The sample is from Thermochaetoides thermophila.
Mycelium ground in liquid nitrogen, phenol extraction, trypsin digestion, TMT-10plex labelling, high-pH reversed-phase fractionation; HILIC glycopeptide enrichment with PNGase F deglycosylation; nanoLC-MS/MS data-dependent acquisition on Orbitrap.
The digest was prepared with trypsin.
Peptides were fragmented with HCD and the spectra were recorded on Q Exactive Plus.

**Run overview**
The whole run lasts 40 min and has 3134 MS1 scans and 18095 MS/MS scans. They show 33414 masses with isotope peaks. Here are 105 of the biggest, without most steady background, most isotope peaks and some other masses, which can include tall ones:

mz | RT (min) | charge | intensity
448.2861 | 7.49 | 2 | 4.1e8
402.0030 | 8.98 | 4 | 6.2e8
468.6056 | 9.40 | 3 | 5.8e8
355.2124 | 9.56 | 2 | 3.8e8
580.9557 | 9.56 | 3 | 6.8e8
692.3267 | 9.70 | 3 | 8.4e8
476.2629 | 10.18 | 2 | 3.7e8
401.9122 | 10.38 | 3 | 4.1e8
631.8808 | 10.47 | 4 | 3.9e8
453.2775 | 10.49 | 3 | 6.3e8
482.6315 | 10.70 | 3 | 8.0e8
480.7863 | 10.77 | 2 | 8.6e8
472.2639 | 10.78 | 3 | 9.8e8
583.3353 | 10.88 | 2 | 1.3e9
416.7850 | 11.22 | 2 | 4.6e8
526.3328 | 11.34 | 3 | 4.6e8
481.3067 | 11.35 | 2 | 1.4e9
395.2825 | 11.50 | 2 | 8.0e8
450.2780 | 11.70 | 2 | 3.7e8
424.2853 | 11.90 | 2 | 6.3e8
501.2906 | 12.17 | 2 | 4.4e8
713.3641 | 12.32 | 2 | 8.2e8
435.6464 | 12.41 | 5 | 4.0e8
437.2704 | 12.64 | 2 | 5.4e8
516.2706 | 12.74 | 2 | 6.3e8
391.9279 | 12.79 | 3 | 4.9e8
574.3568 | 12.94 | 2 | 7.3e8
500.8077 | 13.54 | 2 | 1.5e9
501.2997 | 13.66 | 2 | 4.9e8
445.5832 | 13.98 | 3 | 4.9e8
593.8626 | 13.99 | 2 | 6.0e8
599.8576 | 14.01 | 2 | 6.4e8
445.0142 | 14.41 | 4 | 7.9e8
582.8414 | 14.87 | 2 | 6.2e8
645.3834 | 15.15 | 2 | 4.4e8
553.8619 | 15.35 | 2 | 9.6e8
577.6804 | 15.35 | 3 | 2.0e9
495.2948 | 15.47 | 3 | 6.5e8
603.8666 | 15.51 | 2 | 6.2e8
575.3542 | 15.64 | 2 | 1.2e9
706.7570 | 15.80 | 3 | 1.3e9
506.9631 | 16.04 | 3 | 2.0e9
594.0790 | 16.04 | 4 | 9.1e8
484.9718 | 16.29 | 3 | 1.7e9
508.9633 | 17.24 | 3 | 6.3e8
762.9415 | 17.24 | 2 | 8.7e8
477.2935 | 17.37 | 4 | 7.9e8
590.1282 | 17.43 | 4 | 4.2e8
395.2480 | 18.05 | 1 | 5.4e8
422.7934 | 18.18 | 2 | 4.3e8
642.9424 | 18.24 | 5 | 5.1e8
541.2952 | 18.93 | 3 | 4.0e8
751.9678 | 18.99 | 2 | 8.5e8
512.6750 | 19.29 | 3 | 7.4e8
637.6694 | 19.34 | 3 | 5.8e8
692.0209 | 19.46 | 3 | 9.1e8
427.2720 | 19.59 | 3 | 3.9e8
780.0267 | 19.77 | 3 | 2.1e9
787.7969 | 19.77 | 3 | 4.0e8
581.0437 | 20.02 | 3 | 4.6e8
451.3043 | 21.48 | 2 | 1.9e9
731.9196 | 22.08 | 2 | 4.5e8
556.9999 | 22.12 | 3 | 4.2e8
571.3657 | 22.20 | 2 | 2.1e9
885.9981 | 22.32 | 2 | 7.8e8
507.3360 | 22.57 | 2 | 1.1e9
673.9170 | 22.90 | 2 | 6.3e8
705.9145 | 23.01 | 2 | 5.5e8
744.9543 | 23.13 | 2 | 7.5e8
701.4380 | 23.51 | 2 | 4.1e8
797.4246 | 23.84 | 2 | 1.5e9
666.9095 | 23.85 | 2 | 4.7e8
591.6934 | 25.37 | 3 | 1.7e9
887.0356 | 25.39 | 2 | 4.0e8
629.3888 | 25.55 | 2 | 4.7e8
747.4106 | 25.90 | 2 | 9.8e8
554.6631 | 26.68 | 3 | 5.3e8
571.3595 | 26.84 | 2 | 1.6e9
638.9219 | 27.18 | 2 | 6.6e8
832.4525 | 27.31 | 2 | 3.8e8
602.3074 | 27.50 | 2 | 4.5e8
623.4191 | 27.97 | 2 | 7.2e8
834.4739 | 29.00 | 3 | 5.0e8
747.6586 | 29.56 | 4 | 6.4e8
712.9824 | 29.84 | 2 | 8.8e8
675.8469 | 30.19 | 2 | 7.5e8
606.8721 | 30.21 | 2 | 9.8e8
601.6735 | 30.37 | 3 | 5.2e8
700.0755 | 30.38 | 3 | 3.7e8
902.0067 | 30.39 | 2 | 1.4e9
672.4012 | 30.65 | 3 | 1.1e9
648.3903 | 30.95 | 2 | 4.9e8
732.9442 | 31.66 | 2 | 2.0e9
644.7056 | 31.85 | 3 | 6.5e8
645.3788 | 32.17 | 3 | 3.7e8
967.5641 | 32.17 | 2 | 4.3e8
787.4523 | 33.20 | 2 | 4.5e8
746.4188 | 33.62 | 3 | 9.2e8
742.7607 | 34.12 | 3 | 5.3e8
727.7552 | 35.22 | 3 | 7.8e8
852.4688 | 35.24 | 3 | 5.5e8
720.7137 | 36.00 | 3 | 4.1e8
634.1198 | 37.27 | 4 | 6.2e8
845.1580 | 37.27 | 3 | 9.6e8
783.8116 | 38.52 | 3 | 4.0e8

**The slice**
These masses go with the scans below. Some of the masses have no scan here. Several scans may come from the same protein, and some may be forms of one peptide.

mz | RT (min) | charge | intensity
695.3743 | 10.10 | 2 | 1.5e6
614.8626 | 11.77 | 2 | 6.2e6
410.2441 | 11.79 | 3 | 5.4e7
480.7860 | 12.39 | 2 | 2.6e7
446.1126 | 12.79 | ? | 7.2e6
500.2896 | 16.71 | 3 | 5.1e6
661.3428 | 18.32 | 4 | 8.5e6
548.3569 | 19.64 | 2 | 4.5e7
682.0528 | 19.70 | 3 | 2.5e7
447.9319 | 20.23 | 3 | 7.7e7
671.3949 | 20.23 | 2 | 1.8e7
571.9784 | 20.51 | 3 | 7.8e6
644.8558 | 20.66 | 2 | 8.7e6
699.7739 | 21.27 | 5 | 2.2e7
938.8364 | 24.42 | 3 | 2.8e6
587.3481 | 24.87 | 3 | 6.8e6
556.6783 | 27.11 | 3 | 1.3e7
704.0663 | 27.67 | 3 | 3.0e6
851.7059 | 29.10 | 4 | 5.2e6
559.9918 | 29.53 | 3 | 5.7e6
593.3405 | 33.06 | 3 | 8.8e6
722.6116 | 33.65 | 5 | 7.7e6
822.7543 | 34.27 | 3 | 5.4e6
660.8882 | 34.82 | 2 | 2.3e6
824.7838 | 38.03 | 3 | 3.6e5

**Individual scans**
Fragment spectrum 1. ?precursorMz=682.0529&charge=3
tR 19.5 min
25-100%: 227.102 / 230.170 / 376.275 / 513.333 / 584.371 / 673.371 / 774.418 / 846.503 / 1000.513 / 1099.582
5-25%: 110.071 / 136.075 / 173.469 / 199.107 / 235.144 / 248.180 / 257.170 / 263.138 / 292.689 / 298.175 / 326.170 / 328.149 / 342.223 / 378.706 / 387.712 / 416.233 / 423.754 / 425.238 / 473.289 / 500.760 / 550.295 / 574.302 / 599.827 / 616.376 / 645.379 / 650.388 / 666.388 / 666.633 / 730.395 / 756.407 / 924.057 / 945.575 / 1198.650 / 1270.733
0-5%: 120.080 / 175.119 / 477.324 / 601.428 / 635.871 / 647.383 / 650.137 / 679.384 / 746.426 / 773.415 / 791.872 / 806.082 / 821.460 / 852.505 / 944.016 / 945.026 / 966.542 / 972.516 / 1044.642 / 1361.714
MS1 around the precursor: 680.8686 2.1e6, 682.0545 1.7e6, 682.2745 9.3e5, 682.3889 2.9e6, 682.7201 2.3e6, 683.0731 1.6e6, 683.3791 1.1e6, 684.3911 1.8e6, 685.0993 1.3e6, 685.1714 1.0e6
Annotated peaks: 376.275 (y1 +K(+229.16)), 513.333 (y2 +H), 257.170 (y2 2+), 584.371 (y3 +A), 292.689 (y3 2+), 342.223 (y4 2+ +V), 846.503 (y5 +Y), 423.754 (y5 2+), 945.575 (y6 +V), 473.289 (y6 2+), 1044.642 (y7 +V), 1270.733 (y9 +PE), 635.871 (y9 2+), 416.233 (b2 +(+229.16)-AD), 574.302 (b4 +GT), 673.371 (b5 +V), 774.418 (b6 +T), 1000.513 (b8 +PE), 1099.582 (b9 +V), 1198.650 (b10 +V), 1361.714 (b11 +Y), 756.407 (b6-H2O), 645.379 (a5), 746.426 (a6), 972.516 (a8), 199.107 (internal-TP), 227.102 (internal-PE), 235.144 (internal-VY-CO), 263.138 (internal-VY), 298.175 (internal-VTP), 326.170 (internal-PEV), 328.149 (internal-TPE), 425.238 (internal-PEVV), 110.071 (H immonium), 136.075 (Y immonium), 230.170 (intact tag)
Call: (+229.16)-ADGTVTPEVVYVAHK(+229.16) (very high)

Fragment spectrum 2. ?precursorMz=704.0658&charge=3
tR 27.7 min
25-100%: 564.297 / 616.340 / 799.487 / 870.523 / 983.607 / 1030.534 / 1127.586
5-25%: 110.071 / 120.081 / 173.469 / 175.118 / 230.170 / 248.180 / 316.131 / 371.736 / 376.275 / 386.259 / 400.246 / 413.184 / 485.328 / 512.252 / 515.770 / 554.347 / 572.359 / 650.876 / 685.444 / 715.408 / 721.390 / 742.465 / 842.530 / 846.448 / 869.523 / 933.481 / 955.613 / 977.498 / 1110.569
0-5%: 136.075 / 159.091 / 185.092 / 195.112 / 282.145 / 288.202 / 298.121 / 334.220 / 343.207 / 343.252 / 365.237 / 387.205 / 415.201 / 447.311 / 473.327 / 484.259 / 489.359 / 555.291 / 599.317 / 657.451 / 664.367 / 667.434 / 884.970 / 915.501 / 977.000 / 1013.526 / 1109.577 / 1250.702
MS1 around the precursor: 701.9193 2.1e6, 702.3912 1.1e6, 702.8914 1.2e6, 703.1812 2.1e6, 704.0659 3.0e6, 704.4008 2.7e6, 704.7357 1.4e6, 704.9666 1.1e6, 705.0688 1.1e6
Annotated peaks: 175.118 (y1 +R), 616.340 (y6), 715.408 (y7 +V), 846.448 (y8 +M), 933.481 (y9 +S), 1030.534 (y10 +P), 515.770 (y10 2+), 1127.586 (y11 +P), 564.297 (y11 2+), 386.259 (b2 +(+229.16)-GV), 485.328 (b3 +V), 572.359 (b4 +S), 685.444 (b5 +I), 742.465 (b6 +G), 799.487 (b7 +G), 870.523 (b8 +A), 983.607 (b9 +L), 599.317 (y6-NH3), 1109.577 (y11-H2O), 1110.569 (y11-NH3), 555.291 (y11-H2O 2+), 554.347 (b4-H2O), 667.434 (b5-H2O), 657.451 (a5), 842.530 (a8), 955.613 (a9), 185.092 (internal-PS), 195.112 (internal-PP), 282.145 (internal-PPS), 298.121 (internal-PSM-H2O), 316.131 (internal-PSM), 413.184 (internal-PPSM), 415.201 (internal-PSMV), 512.252 (internal-PPSMV), 230.170 (intact tag)
Call: (+229.16)-GVVSIGGALPPSMVPSVSAR (very high)

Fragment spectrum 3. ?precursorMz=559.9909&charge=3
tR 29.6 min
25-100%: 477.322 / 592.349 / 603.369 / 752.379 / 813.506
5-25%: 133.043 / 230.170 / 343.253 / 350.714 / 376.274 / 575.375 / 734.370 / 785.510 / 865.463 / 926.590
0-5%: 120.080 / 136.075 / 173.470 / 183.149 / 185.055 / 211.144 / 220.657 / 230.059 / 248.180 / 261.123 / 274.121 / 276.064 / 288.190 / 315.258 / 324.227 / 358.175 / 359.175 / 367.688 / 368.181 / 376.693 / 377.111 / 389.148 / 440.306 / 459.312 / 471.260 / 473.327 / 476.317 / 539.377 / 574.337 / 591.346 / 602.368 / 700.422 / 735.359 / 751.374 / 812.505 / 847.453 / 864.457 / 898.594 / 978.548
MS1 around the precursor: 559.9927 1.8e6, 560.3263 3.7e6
Annotated peaks: 376.274 (y1 +K(+229.16)), 477.322 (y2 +T), 592.349 (y3 +D), 752.379 (y4 +C(+57.02)), 376.693 (y4 2+), 865.463 (y5 +L), 978.548 (y6 +L), 343.253 (b1 +(+229.16)-L), 440.306 (b2 +P), 603.369 (b3 +Y), 700.422 (b4 +P), 813.506 (b5 +L), 926.590 (b6 +L), 459.312 (y2-H2O), 574.337 (y3-H2O), 734.370 (y4-H2O), 735.359 (y4-NH3), 367.688 (y4-H2O 2+), 368.181 (y4-NH3 2+), 847.453 (y5-H2O), 315.258 (a1), 575.375 (a3), 785.510 (a5), 898.594 (a6), 183.149 (internal-PL-CO), 211.144 (internal-PL), 261.123 (internal-PY), 274.121 (internal-LC(+57.02)), 276.064 (internal-C(+57.02)D), 324.227 (internal-PLL), 358.175 (internal-PYP), 377.111 (internal-C(+57.02)DT), 389.148 (internal-LC(+57.02)D), 471.260 (internal-PYPL), 133.043 (C(cam) immonium), 136.075 (Y immonium), 230.170 (intact tag)
Call: (+229.16)-LPYPLLC(+57.02)DTK(+229.16) (very high)

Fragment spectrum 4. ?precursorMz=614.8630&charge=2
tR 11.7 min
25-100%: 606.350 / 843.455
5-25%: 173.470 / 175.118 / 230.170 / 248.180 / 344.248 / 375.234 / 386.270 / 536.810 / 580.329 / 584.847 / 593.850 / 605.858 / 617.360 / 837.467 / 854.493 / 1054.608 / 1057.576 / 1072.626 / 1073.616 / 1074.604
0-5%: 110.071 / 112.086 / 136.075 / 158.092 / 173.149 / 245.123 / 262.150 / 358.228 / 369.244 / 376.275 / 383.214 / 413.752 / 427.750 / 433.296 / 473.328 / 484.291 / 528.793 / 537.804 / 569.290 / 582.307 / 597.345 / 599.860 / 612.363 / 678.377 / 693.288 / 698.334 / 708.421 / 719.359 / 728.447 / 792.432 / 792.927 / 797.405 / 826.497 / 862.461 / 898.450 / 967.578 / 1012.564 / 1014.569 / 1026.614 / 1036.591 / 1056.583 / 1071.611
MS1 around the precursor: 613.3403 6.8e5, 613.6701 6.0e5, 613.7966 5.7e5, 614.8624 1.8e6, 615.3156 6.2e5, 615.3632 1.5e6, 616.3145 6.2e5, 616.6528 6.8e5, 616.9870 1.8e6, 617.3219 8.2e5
Annotated peaks: 175.118 (y1 +R), 262.150 (y2 +S), 375.234 (y3 +I), 617.360 (y5 +IE), 843.455 (y7 +PE), 386.270 (b1 +(+229.16)-R), 612.363 (b3 +PE), 854.493 (b5 +IE), 427.750 (b5 2+), 967.578 (b6 +I), 484.291 (b6 2+), 1054.608 (b7 +S), 158.092 (y1-NH3), 245.123 (y2-NH3), 708.421 (b4-NH3), 837.467 (b5-NH3), 1036.591 (b7-H2O), 826.497 (a5), 1026.614 (a7), 605.858 (precursor-H2O 2+), 606.350 (precursor-NH3 2+), 582.307 (internal-PEIEI), 112.086 (R-NH3 immonium), 230.170 (intact tag)
Call: (+229.16)-RPEIEISR (very high)

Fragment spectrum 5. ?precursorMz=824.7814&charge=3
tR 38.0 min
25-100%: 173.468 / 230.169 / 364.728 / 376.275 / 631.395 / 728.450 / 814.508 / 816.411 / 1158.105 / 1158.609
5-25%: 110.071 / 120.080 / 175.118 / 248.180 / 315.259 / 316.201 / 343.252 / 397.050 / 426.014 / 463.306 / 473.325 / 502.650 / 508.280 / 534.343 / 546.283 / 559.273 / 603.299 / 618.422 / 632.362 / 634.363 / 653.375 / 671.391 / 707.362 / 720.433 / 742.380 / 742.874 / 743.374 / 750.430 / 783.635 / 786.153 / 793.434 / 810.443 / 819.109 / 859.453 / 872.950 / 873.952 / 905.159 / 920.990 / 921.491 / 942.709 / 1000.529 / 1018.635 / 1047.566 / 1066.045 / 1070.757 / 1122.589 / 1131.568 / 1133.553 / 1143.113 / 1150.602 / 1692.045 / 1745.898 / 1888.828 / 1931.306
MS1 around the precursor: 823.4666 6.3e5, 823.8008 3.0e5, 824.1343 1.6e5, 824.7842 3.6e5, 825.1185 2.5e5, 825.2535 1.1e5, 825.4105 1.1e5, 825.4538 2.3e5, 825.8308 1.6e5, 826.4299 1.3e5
Annotated peaks: none made
Call: no reliable match

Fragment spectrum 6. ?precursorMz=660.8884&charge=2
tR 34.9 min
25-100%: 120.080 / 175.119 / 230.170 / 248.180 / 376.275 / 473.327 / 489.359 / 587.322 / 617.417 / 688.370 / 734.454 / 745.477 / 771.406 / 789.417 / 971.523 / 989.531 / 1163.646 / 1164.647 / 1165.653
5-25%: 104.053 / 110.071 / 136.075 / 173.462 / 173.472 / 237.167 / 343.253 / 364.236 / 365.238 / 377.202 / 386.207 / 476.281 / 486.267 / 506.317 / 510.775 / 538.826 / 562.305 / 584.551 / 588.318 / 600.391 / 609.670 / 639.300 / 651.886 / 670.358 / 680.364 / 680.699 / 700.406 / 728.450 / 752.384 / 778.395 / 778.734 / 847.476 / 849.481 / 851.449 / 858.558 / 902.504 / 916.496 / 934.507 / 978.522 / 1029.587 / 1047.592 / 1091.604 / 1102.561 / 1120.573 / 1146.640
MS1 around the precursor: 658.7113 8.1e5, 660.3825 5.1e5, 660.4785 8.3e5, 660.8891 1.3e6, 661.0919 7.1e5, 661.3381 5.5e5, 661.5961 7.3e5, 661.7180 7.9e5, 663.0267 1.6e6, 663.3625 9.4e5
Annotated peaks: 175.119 (y1 +R), 734.454 (y6), 849.481 (y7 +D), 978.522 (y8 +E), 343.253 (b1 +(+229.16)-L), 587.322 (b3 +ED), 700.406 (b4 +L), 847.476 (b5 +F), 934.507 (b6 +S), 1047.592 (b7 +L), 916.496 (b6-H2O), 1029.587 (b7-H2O), 651.886 (precursor-H2O 2+), 120.080 (F immonium), 230.170 (intact tag)
Call: (+229.16)-LEDLFSLVR (very high)
Likely also present: (+229.16)-DLETTISMLQQLK(+229.16) (3+, m/z 660.05): 376.275 (y1), 489.359 (y2), 617.417 (y3), 688.370 (b4), 745.477 (y4), 789.417 (b5), 858.558 (y5), 902.504 (b6), 989.531 (b7), 1120.573 (b8)

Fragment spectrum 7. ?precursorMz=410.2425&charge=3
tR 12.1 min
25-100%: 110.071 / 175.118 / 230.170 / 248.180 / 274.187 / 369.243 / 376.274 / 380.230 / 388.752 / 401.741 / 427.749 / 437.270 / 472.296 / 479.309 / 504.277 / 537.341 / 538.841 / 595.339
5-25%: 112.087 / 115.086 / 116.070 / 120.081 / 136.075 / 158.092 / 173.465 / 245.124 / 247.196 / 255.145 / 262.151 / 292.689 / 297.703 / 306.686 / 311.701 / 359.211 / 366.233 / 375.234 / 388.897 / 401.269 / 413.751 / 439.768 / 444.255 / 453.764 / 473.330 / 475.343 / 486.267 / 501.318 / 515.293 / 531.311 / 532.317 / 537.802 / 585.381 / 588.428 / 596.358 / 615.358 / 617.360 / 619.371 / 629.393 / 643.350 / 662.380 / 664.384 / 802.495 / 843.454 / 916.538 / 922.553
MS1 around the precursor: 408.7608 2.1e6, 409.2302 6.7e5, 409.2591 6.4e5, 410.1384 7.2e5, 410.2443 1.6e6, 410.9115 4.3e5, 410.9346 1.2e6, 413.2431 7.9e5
Same neutral mass as scan 4, at another charge and at about the same time. Shared peaks include scan 4's b5 2+, y1, y2, y3, y5 and y7.
Annotated peaks: 175.118 (y1 +R), 262.151 (y2 +S), 375.234 (y3 +I), 504.277 (y4 +E), 617.360 (y5 +I), 843.454 (y7 +PE), 306.686 (b3 2+ +(+229.16)-RPE), 427.749 (b5 2+ +IE), 158.092 (y1-NH3), 245.124 (y2-NH3), 486.267 (y4-H2O), 595.339 (b3-NH3), 112.087 (R-NH3 immonium), 230.170 (intact tag)
Call: (+229.16)-RPEIEISR (very high)

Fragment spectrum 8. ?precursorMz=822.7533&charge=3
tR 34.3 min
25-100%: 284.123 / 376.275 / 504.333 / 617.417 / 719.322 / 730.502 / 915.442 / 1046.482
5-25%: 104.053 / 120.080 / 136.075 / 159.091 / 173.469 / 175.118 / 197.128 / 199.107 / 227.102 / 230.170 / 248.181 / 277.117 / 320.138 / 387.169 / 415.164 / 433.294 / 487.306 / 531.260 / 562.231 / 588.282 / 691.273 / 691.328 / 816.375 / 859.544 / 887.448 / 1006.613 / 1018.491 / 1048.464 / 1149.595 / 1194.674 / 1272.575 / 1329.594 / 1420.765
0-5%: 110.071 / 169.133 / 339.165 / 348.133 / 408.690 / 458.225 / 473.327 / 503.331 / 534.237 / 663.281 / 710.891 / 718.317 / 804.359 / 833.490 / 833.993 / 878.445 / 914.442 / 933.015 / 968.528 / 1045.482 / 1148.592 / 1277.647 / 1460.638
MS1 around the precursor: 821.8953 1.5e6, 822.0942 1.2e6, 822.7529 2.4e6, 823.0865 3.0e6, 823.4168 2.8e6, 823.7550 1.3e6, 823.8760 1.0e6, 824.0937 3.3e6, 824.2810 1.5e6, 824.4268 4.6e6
Annotated peaks: 376.275 (y1 +K(+229.16)), 504.333 (y2 +Q), 617.417 (y3 +I), 730.502 (y4 +L), 859.544 (y5 +E), 1006.613 (y6 +F), 1194.674 (y8 +GM), 1420.765 (y10 +PE), 710.891 (y10 2+), 531.260 (b3 +(+229.16)-GED), 588.282 (b4 +G), 719.322 (b5 +M), 816.375 (b6 +P), 915.442 (b7 +V), 1046.482 (b8 +M), 1272.575 (b10 +PE), 1329.594 (b11 +G), 1460.638 (b12 +M), 487.306 (y2-NH3), 691.328 (a5), 887.448 (a7), 1018.491 (a8), 169.133 (internal-PV-CO), 197.128 (internal-PV), 199.107 (internal-PE-CO), 227.102 (internal-PE), 277.117 (internal-FE), 284.123 (internal-PEG), 415.164 (internal-MPEG), 562.231 (internal-PEGMF), 691.273 (internal-PEGMFE), 104.053 (M immonium), 120.080 (F immonium), 230.170 (intact tag)
Call: (+229.16)-GEDGMPVMPEGMFELIQK(+229.16) (very high)

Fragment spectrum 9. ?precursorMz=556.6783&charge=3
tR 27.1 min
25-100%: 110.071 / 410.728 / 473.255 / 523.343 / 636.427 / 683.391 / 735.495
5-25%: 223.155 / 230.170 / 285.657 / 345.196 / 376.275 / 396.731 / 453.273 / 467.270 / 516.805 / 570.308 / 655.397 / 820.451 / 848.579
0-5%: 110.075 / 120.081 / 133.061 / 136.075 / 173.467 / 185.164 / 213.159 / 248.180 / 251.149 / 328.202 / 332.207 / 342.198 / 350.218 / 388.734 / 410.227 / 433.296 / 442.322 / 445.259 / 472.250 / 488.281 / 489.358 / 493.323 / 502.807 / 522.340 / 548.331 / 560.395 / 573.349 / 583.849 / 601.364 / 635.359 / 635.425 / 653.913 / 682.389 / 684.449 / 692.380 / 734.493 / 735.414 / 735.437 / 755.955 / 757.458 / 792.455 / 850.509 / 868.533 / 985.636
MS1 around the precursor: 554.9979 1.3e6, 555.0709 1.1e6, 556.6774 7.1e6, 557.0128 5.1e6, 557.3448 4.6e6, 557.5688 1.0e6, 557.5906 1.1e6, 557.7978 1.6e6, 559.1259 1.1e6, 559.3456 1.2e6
Annotated peaks: 376.275 (y1 +K(+229.16)), 523.343 (y2 +F), 636.427 (y3 +L), 735.495 (y4 +V), 848.579 (y5 +I), 985.636 (y6 +H), 493.323 (y6 2+), 345.196 (b1 +(+229.16)-D), 473.255 (b2 +Q), 570.308 (b3 +P), 683.391 (b4 +L), 820.451 (b5 +H), 410.728 (b5 2+), 467.270 (b6 2+ +I), 516.805 (b7 2+ +V), 573.349 (b8 2+ +L), 445.259 (a2), 655.397 (a4), 792.455 (a5), 185.164 (internal-IV-CO), 213.159 (internal-IV), 223.155 (internal-LH-CO), 251.149 (internal-LH), 350.218 (internal-HIV), 110.071 (H immonium), 120.081 (F immonium), 230.170 (intact tag)
Call: (+229.16)-DQPLHIVLFK(+229.16) (very high)

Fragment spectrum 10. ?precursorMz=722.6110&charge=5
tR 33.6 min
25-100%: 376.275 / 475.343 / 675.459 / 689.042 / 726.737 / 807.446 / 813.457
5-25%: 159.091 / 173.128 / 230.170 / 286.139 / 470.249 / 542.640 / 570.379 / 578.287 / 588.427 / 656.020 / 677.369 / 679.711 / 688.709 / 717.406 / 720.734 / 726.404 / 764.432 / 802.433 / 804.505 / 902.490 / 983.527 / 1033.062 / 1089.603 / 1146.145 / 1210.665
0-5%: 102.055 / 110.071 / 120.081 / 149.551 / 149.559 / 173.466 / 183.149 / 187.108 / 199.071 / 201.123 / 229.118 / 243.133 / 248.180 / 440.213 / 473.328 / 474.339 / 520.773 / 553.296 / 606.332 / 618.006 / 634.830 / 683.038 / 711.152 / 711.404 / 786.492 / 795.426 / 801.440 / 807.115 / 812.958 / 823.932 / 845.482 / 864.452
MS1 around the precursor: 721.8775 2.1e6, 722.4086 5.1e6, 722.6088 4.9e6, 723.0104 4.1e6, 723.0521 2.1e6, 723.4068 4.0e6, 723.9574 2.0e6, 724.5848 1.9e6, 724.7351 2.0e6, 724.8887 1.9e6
Annotated peaks: 376.275 (y1 +K(+229.16)), 475.343 (y2 +V), 588.427 (y3 +I), 675.459 (y4 +S), 804.505 (y5 +E), 802.433 (b5), 470.249 (b6 2+ +H), 520.773 (b7 2+ +T), 578.287 (b8 2+ +D), 634.830 (b9 2+ +L), 813.457 (b10 2+ +K(+229.16)), 542.640 (b10 3+), 618.006 (b12 3+ +PE), 983.527 (b13 2+ +N), 656.020 (b13 3+), 1033.062 (b14 2+ +V), 689.042 (b14 3+), 1089.603 (b15 2+ +L), 726.737 (b15 3+), 1146.145 (b16 2+ +I), 764.432 (b16 3+), 1210.665 (b17 2+ +E), 807.446 (b17 3+), 902.490 (b20 3+ +IGD), 786.492 (y5-H2O), 173.128 (internal-SI-CO), 201.123 (internal-SI), 229.118 (internal-DL), 243.133 (internal-IE), 286.139 (internal-IGD), 440.213 (internal-PENV), 553.296 (internal-PENVL), 102.055 (E immonium), 110.071 (H immonium), 230.170 (intact tag)
Call: (+229.16)-EC(+57.02)GIIHTDLK(+229.16)PENVLIEIGDVESIVK(+229.16) at M+1 (very high)

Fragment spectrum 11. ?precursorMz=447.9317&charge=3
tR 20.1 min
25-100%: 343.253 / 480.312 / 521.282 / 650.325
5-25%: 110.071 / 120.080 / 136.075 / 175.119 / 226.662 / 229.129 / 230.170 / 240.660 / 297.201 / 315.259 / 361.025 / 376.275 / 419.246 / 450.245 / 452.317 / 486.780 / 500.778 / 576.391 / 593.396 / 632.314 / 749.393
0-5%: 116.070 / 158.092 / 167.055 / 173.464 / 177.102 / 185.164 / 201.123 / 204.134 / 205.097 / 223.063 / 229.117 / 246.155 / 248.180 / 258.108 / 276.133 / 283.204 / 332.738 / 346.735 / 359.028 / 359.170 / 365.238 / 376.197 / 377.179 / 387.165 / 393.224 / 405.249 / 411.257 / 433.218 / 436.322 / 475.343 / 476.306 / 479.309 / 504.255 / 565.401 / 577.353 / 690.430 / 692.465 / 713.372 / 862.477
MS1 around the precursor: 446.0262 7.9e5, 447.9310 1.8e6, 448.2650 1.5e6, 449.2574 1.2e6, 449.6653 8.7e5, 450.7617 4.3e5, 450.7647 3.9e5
Annotated peaks: 175.119 (y1 +R), 246.155 (y2 +A), 393.224 (y3 +F), 450.245 (y4 +G), 521.282 (y5 +A), 650.325 (y6 +E), 749.393 (y7 +V), 862.477 (y8 +L), 343.253 (b1 +(+229.16)-I), 480.312 (b2 +H), 240.660 (b2 2+), 593.396 (b3 +L), 297.201 (b3 2+), 692.465 (b4 +V), 346.735 (b4 2+), 411.257 (b5 2+ +E), 158.092 (y1-NH3), 229.129 (y2-NH3), 376.197 (y3-NH3), 433.218 (y4-NH3), 504.255 (y5-NH3), 632.314 (y6-H2O), 315.259 (a1), 452.317 (a2), 565.401 (a3), 177.102 (internal-GF-CO), 201.123 (internal-VE-CO), 205.097 (internal-GF), 229.117 (internal-VE), 258.108 (internal-EAG), 276.133 (internal-AGF), 110.071 (H immonium), 120.080 (F immonium), 230.170 (intact tag)
Call: (+229.16)-IHLVEAGFAR (very high)

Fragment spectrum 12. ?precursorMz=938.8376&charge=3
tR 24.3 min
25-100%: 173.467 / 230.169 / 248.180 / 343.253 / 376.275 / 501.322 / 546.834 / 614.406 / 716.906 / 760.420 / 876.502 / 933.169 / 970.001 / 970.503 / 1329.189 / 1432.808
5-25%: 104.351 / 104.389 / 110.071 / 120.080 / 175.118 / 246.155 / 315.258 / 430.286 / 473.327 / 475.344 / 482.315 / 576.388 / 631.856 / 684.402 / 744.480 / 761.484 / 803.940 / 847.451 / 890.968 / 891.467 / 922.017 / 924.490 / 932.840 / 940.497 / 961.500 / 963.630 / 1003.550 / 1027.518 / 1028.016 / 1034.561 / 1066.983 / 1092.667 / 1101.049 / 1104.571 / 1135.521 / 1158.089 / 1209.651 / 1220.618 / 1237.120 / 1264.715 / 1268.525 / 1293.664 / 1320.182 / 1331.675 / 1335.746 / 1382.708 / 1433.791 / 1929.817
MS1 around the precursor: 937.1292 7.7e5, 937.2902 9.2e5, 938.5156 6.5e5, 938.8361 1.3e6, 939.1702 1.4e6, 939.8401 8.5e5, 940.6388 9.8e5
Annotated peaks: 376.275 (y1 +K(+229.16)), 963.630 (y4 +ETK(+229.16)), 482.315 (y4 2+), 1092.667 (y5 +E), 546.834 (y5 2+), 1264.715 (y7 +GD), 1335.746 (y8 +A), 1432.808 (y9 +P), 716.906 (y9 2+), 760.420 (y10 2+ +S), 803.940 (y11 2+ +S), 847.451 (y12 2+ +S), 890.968 (y13 2+ +S), 970.001 (y15 2+ +GT), 1027.518 (y16 2+ +N(+0.98)), 1101.049 (y17 2+ +F), 343.253 (b1 +(+229.16)-L), 430.286 (b2 +S), 501.322 (b3 +A), 614.406 (b4 +I), 761.484 (b5 +F), 876.502 (b6 +N(+0.98)), 1034.561 (b8 +GT), 1382.708 (b12), 961.500 (y15-NH3 2+), 1104.571 (b9-NH3), 315.258 (a1), 473.327 (a3), 932.840 (precursor-H2O 3+), 933.169 (precursor-NH3 3+), 120.080 (F immonium), 230.169 (intact tag), 891.467 (y13 2+ isotope), 970.503 (y15 2+ isotope), 1028.016 (y16 2+ isotope)
Call: (+229.16)-LSAIFN(+0.98)GTSSSSPAGDEETK(+229.16)K(+229.16) (very high)

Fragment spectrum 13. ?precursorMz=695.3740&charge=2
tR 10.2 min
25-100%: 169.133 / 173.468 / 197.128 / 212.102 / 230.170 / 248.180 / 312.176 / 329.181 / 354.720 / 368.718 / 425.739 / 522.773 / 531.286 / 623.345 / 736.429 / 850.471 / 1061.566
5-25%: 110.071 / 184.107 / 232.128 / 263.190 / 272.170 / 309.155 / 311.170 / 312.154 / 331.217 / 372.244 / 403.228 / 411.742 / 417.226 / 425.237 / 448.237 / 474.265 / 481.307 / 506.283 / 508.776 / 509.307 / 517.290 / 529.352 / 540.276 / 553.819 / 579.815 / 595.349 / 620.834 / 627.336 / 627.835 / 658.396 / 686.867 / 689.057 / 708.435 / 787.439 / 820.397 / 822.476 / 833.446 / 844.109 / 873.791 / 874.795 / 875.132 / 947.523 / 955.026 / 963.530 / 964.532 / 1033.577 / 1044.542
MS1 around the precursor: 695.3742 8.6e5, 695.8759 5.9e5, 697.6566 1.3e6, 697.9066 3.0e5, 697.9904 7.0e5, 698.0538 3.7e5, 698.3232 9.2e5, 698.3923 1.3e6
Annotated peaks: 232.128 (y2 +VN), 329.181 (y3 +P), 540.276 (y5 +PN), 372.244 (b2 +(+229.16)-AA), 509.307 (b3 +H), 623.345 (b4 +N), 736.429 (b5 +I), 368.718 (b5 2+), 850.471 (b6 +N), 425.739 (b6 2+), 947.523 (b7 +P), 474.265 (b7 2+), 1061.566 (b8 +N), 531.286 (b8 2+), 579.815 (b9 2+ +P), 311.170 (y3-H2O), 312.154 (y3-NH3), 833.446 (b6-NH3), 417.226 (b6-NH3 2+), 1044.542 (b8-NH3), 522.773 (b8-NH3 2+), 620.834 (b10-NH3 2+), 481.307 (a3), 595.349 (a4), 708.435 (a5), 822.476 (a6), 1033.577 (a8), 686.867 (precursor-NH3 2+), 169.133 (internal-PV-CO), 184.107 (internal-NP-CO), 197.128 (internal-PV), 212.102 (internal-NP), 309.155 (internal-PNP), 110.071 (H immonium), 230.170 (intact tag)
Call: (+229.16)-AAHNINPNPVN (very high)

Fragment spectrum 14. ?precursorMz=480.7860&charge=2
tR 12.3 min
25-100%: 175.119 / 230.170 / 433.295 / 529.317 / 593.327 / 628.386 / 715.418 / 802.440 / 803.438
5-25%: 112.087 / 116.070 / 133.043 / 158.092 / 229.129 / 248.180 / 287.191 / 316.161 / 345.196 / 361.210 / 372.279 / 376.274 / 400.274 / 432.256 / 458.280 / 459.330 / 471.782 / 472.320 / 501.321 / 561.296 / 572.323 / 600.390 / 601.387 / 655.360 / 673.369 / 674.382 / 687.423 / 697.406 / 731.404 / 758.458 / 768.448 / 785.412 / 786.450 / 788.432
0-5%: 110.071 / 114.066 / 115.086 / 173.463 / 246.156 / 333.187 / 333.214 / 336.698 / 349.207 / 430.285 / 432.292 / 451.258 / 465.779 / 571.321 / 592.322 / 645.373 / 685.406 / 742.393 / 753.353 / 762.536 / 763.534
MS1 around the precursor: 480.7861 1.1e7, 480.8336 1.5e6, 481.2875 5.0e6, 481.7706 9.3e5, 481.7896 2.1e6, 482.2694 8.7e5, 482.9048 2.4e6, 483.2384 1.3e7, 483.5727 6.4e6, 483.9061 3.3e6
Annotated peaks: 175.119 (y1 +R), 246.156 (y2 +A), 333.187 (y3 +S), 432.256 (y4 +V), 561.296 (y5 +E), 674.382 (y6 +L), 287.191 (b1 +(+229.16)-G), 400.274 (b2 +L), 529.317 (b3 +E), 628.386 (b4 +V), 715.418 (b5 +S), 786.450 (b6 +A), 158.092 (y1-NH3), 229.129 (y2-NH3), 316.161 (y3-NH3), 697.406 (b5-H2O), 768.448 (b6-H2O), 372.279 (a2), 501.321 (a3), 600.390 (a4), 687.423 (a5), 758.458 (a6), 471.782 (precursor-H2O 2+), 112.087 (R-NH3 immonium), 230.170 (intact tag)
Call: (+229.16)-GLEVSAR (very high)

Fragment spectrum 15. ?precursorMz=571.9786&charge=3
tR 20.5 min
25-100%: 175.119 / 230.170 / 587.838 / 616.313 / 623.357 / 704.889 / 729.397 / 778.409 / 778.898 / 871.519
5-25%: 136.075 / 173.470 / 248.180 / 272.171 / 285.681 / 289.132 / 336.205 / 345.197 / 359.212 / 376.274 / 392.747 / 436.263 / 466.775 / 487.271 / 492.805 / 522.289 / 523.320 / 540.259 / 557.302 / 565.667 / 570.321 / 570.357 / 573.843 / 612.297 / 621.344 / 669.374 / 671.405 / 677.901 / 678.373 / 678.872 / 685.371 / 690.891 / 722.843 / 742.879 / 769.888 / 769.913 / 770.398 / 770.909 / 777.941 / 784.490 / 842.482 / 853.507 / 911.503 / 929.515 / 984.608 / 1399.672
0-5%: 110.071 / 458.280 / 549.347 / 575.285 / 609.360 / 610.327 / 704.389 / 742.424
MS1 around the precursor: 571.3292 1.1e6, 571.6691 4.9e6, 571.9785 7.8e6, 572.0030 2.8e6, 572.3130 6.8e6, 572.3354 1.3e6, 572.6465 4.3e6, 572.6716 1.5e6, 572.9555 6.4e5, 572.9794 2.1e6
Annotated peaks: 175.119 (y1 +R), 540.259 (y4 +AYM), 570.321 (y7 2+ +K(+229.16)LE), 685.371 (y9 2+ +TE), 345.197 (b1 +(+229.16)-D), 575.285 (b3 +TE), 466.775 (b4 2+ +K(+229.16)), 523.320 (b5 2+ +L), 587.838 (b6 2+ +E), 623.357 (b7 2+ +A), 704.889 (b8 2+ +Y), 289.132 (y2-NH3), 136.075 (Y immonium), 230.170 (intact tag)
Call: (+229.16)-DTEK(+229.16)LEAYMR (very high)

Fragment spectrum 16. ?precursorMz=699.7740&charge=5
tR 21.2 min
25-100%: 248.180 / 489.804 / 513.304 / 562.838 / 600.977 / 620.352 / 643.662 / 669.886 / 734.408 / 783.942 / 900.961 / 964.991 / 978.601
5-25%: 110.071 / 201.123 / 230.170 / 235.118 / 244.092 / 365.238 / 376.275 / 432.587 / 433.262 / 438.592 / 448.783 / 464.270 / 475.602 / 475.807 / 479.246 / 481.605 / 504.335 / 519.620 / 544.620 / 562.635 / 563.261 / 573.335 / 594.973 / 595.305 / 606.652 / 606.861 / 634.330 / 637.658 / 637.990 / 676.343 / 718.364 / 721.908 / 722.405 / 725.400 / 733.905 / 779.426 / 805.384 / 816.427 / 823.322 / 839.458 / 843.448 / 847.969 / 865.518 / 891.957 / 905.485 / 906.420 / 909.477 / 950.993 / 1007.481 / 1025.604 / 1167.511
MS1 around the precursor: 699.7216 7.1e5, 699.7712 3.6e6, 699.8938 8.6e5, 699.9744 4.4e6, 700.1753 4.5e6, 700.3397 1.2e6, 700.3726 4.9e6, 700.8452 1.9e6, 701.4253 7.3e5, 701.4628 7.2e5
Annotated peaks: none made
Call: unassigned

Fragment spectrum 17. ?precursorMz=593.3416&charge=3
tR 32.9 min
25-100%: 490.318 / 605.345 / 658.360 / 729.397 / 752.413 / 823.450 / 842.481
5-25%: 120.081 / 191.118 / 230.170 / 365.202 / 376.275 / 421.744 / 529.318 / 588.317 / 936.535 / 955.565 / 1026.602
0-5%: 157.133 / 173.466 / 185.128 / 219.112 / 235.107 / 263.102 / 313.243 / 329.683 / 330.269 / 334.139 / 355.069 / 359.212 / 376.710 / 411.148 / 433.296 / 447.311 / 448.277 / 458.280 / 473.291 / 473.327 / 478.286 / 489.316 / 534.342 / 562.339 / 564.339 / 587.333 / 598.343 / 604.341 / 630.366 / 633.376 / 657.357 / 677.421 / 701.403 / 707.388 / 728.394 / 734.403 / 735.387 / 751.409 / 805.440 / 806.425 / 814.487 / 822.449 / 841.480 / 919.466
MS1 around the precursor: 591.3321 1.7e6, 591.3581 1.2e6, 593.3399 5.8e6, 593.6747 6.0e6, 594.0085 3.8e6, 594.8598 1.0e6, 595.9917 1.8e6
Annotated peaks: 376.275 (y1 +K(+229.16)), 490.318 (y2 +N), 605.345 (y3 +D), 752.413 (y4 +F), 376.710 (y4 2+), 823.450 (y5 +A), 936.535 (y6 +L), 359.212 (b1 +(+229.16)-E), 458.280 (b2 +V), 529.318 (b3 +A), 658.360 (b4 +E), 729.397 (b5 +A), 842.481 (b6 +L), 955.565 (b7 +L), 1026.602 (b8 +A), 473.291 (y2-NH3), 588.317 (y3-NH3), 734.403 (y4-H2O), 735.387 (y4-NH3), 805.440 (y5-H2O), 806.425 (y5-NH3), 701.403 (y11-H2O 2+), 630.366 (a4), 814.487 (a6), 587.333 (precursor-H2O 3+), 157.133 (internal-AL-CO), 185.128 (internal-AL), 191.118 (internal-AF-CO), 219.112 (internal-AF), 235.107 (internal-FD-CO), 263.102 (internal-FD), 334.139 (internal-AFD), 120.081 (F immonium), 230.170 (intact tag)
Call: (+229.16)-EVAEALLAFDNK(+229.16) (very high)

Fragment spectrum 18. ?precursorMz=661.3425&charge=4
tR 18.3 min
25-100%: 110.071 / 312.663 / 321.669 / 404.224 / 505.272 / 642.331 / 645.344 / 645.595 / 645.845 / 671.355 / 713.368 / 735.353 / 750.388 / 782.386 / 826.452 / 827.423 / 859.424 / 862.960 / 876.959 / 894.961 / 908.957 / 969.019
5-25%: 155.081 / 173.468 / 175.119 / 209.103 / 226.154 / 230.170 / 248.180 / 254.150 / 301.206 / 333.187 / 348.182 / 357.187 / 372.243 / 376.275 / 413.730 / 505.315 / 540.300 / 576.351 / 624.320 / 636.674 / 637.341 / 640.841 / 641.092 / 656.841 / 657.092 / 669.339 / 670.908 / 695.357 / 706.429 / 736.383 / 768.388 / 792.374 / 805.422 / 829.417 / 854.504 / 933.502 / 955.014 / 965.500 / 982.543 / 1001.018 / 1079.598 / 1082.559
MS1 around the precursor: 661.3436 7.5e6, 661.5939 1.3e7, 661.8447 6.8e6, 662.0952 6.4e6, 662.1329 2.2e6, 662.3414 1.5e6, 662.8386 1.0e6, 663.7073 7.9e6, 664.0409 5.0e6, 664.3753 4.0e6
Annotated peaks: 175.119 (y1 +R), 333.187 (y3 +AS), 404.224 (y4 +A), 505.272 (y5 +T), 642.331 (y6 +H), 321.669 (y6 2+), 713.368 (y7 +A), 357.187 (y7 2+), 826.452 (y8 +I), 413.730 (y8 2+), 982.543 (y10 +GV), 1079.598 (y11 +P), 540.300 (y11 2+), 636.674 (y18 3+), 301.206 (b1 +(+229.16)-A), 372.243 (b2 +A), 735.353 (b5 +M(+15.99)TN(+0.98)), 792.374 (b6 +G), 669.339 (b10 2+), 782.386 (b12 2+ +PE), 859.424 (b14 2+ +PG), 908.957 (b15 2+ +V), 965.500 (b16 2+ +I), 1001.018 (b17 2+ +A), 624.320 (y6-H2O), 312.663 (y6-H2O 2+), 695.357 (y7-H2O), 348.182 (y7-H2O 2+), 671.355 (b5-CH4SO), 645.344 (precursor-CH4SO 4+), 656.841 (precursor-H2O 4+), 657.092 (precursor-NH3 4+), 155.081 (internal-PG), 209.103 (internal-AH), 254.150 (internal-PGV), 110.071 (H immonium), 230.170 (intact tag), 645.595 (precursor-CH4SO 4+ isotope), 645.845 (precursor-CH4SO 4+ 2nd isotope)
Call: (+229.16)-AAM(+15.99)TN(+0.98)GIFREPEPGVIAHTAASR (very high)

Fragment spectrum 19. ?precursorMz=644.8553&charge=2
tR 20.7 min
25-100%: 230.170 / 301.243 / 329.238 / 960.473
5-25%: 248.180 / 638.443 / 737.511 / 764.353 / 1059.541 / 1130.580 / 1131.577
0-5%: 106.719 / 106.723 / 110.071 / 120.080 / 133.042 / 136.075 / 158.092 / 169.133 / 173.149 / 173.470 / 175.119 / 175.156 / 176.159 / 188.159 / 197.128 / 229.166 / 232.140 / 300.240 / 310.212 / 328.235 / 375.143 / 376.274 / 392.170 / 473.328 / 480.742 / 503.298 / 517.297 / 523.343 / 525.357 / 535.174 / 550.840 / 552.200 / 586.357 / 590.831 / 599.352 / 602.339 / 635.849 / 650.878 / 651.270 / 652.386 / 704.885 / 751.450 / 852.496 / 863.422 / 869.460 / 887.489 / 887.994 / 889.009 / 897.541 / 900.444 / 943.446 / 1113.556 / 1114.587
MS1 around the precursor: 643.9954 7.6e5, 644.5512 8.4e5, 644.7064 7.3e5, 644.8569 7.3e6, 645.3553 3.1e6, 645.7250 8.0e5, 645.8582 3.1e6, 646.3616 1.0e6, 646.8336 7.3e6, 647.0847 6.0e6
Annotated peaks: 175.119 (y1 +R), 232.140 (y2 +G), 392.170 (y3 +C(+57.02)), 552.200 (y4 +C(+57.02)), 651.270 (y5 +V), 764.353 (y6 +L), 863.422 (y7 +V), 960.473 (y8 +P), 480.742 (y8 2+), 329.238 (b1 +(+229.16)-V), 525.357 (b3 +PV), 638.443 (b4 +L), 737.511 (b5 +V), 897.541 (b6 +C(+57.02)), 1114.587 (b8 +C(+57.02)G), 158.092 (y1-NH3), 375.143 (y3-NH3), 535.174 (y4-NH3), 943.446 (y8-NH3), 301.243 (a1), 635.849 (precursor-H2O 2+), 169.133 (internal-PV-CO), 197.128 (internal-PV), 310.212 (internal-PVL), 133.042 (C(cam) immonium), 230.170 (intact tag)
Call: (+229.16)-VPVLVC(+57.02)C(+57.02)GR (very high)

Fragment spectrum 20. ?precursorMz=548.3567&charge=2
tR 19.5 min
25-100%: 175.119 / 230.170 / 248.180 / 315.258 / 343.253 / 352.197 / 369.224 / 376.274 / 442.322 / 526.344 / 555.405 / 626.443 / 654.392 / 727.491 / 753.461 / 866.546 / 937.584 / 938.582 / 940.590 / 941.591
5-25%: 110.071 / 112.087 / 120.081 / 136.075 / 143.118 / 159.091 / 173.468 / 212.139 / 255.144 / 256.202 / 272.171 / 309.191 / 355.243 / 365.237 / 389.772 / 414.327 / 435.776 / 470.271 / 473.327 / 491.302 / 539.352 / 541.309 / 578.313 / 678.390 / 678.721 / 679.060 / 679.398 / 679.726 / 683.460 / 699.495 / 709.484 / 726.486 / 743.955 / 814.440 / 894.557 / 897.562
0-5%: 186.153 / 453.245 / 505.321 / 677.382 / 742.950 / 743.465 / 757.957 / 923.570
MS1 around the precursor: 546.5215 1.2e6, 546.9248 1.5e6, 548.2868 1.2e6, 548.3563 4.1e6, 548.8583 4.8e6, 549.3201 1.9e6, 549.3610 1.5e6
Annotated peaks: 175.119 (y1 +R), 272.171 (y2 +P), 369.224 (y3 +P), 470.271 (y4 +T), 541.309 (y5 +A), 654.392 (y6 +L), 753.461 (y7 +V), 343.253 (b1 +(+229.16)-I), 442.322 (b2 +V), 555.405 (b3 +L), 626.443 (b4 +A), 727.491 (b5 +T), 255.144 (y2-NH3), 352.197 (y3-NH3), 453.245 (y4-NH3), 709.484 (b5-H2O), 315.258 (a1), 414.327 (a2), 699.495 (a5), 539.352 (precursor-H2O 2+), 112.087 (R-NH3 immonium), 230.170 (intact tag)
Call: (+229.16)-IVLATPPR (very high)

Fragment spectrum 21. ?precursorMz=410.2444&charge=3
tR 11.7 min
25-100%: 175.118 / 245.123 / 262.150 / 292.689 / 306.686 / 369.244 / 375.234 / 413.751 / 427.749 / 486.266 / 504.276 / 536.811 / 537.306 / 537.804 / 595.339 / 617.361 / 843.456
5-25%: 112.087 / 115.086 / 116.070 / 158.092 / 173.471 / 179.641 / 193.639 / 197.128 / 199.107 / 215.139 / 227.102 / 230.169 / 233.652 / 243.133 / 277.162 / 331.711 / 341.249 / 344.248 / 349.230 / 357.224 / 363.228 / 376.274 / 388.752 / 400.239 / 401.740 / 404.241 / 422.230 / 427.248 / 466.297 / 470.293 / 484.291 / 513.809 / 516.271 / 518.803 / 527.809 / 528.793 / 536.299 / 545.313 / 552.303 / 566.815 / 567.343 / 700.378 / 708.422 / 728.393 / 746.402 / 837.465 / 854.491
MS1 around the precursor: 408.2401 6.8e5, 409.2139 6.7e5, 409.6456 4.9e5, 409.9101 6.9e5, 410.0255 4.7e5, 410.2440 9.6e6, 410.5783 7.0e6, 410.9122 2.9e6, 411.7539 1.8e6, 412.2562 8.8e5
The same neutral mass as scan 4, in a different charge state and at about the same time. The peaks in common include that scan's b5, b5 2+, b6 2+, y1, y2, y3, y5 and y7.
Annotated peaks: 175.118 (y1 +R), 262.150 (y2 +S), 375.234 (y3 +I), 504.276 (y4 +E), 617.361 (y5 +I), 746.402 (y6 +E), 843.456 (y7 +P), 422.230 (y7 2+), 193.639 (b1 2+ +(+229.16)-R), 306.686 (b3 2+ +PE), 363.228 (b4 2+ +I), 854.491 (b5 +E), 427.749 (b5 2+), 484.291 (b6 2+ +I), 527.809 (b7 2+ +S), 158.092 (y1-NH3), 245.123 (y2-NH3), 357.224 (y3-H2O), 486.266 (y4-H2O), 728.393 (y6-H2O), 466.297 (b2-NH3), 233.652 (b2-NH3 2+), 595.339 (b3-NH3), 708.422 (b4-NH3), 837.465 (b5-NH3), 518.803 (b7-H2O 2+), 404.241 (precursor-H2O 3+), 199.107 (internal-PE-CO), 215.139 (internal-EI-CO), 227.102 (internal-PE), 243.133 (internal-EI), 112.087 (R-NH3 immonium), 230.169 (intact tag)
Call: (+229.16)-RPEIEISR (very high)

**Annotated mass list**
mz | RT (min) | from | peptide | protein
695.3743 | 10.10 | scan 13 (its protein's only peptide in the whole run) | (+229.16)-AAHNINPNPVN | Uncharacterized protein (G0S0U0) (rests on one peptide)
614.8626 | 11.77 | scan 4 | (+229.16)-RPEIEISR | Phenol 2-monooxygenase-like protein (G0S261)
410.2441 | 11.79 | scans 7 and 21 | (+229.16)-RPEIEISR | Phenol 2-monooxygenase-like protein (G0S261)
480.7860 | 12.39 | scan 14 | (+229.16)-GLEVSAR | Phospholipase/carboxylesterase/thioesterase domain-containing protein (G0SGK4)
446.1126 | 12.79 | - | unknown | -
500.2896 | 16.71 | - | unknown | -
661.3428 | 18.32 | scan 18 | (+229.16)-AAM(+15.99)TN(+0.98)GIFREPEPGVIAHTAASR | O-methyltransferase C-terminal domain-containing protein (G0S1L6)
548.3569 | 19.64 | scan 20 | (+229.16)-IVLATPPR | Histidine biosynthesis trifunctional protein (G0SF38)
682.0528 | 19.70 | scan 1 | (+229.16)-ADGTVTPEVVYVAHK(+229.16) | Histidine biosynthesis trifunctional protein (G0SF38)
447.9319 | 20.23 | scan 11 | (+229.16)-IHLVEAGFAR | Phenol 2-monooxygenase-like protein (G0S261)
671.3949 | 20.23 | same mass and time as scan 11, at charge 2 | (+229.16)-IHLVEAGFAR | Phenol 2-monooxygenase-like protein (G0S261)
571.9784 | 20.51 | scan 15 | (+229.16)-DTEK(+229.16)LEAYMR | O-methyltransferase C-terminal domain-containing protein (G0S1L6)
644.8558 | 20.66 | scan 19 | (+229.16)-VPVLVC(+57.02)C(+57.02)GR | Phospholipase/carboxylesterase/thioesterase domain-containing protein (G0SGK4)
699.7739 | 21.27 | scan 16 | unknown | -
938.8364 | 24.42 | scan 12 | (+229.16)-LSAIFN(+0.98)GTSSSSPAGDEETK(+229.16)K(+229.16) | O-methyltransferase C-terminal domain-containing protein (G0S1L6)
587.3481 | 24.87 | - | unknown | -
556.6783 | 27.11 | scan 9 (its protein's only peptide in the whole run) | (+229.16)-DQPLHIVLFK(+229.16) | PSP1 C-terminal domain-containing protein (G0RZ95) (rests on one peptide)
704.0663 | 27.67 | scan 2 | (+229.16)-GVVSIGGALPPSMVPSVSAR | Phospholipase/carboxylesterase/thioesterase domain-containing protein (G0SGK4)
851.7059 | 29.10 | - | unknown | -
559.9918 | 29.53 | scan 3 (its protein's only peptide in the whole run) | (+229.16)-LPYPLLC(+57.02)DTK(+229.16) | thioredoxin-dependent peroxiredoxin (G0SEF1) (rests on one peptide)
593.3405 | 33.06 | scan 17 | (+229.16)-EVAEALLAFDNK(+229.16) | Phenol 2-monooxygenase-like protein (G0S261)
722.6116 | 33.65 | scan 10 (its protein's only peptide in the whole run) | (+229.16)-EC(+57.02)GIIHTDLK(+229.16)PENVLIEIGDVESIVK(+229.16) at M+1 | non-specific serine/threonine protein kinase (G0RZT6) (rests on one peptide)
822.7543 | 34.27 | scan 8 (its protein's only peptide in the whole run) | (+229.16)-GEDGMPVMPEGMFELIQK(+229.16) | DUF431 domain-containing protein (G0SEC4) (rests on one peptide)
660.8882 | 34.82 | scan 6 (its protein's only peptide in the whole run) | (+229.16)-LEDLFSLVR | Putative DNA repair protein (G0SFQ0) (rests on one peptide)
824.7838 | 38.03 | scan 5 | unknown | -

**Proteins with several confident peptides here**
- Scans 1 and 20: 2 peptides of Histidine biosynthesis trifunctional protein (CTHT_0060690, G0SF38, Chaetomium thermophilum). These scans cover residues 586-608 of its 869 residues.
- Scans 2, 14 and 19: 3 peptides of Phospholipase/carboxylesterase/thioesterase domain-containing protein (CTHT_0066650, G0SGK4, Chaetomium thermophilum). These scans cover residues 171-177, 197-216 and 221-229 of its 286 residues.
- Scans 4, 7, 11, 17 and 21: 3 peptides of Phenol 2-monooxygenase-like protein (CTHT_0016100, G0S261, Chaetomium thermophilum). These scans cover residues 347-356, 369-380 and 557-564 of its 651 residues.
- Scans 12, 15 and 18: 3 peptides of O-methyltransferase C-terminal domain-containing protein (CTHT_0014040, G0S1L6, Chaetomium thermophilum). These scans cover residues 26-46, 97-106 and 208-230 of its 523 residues.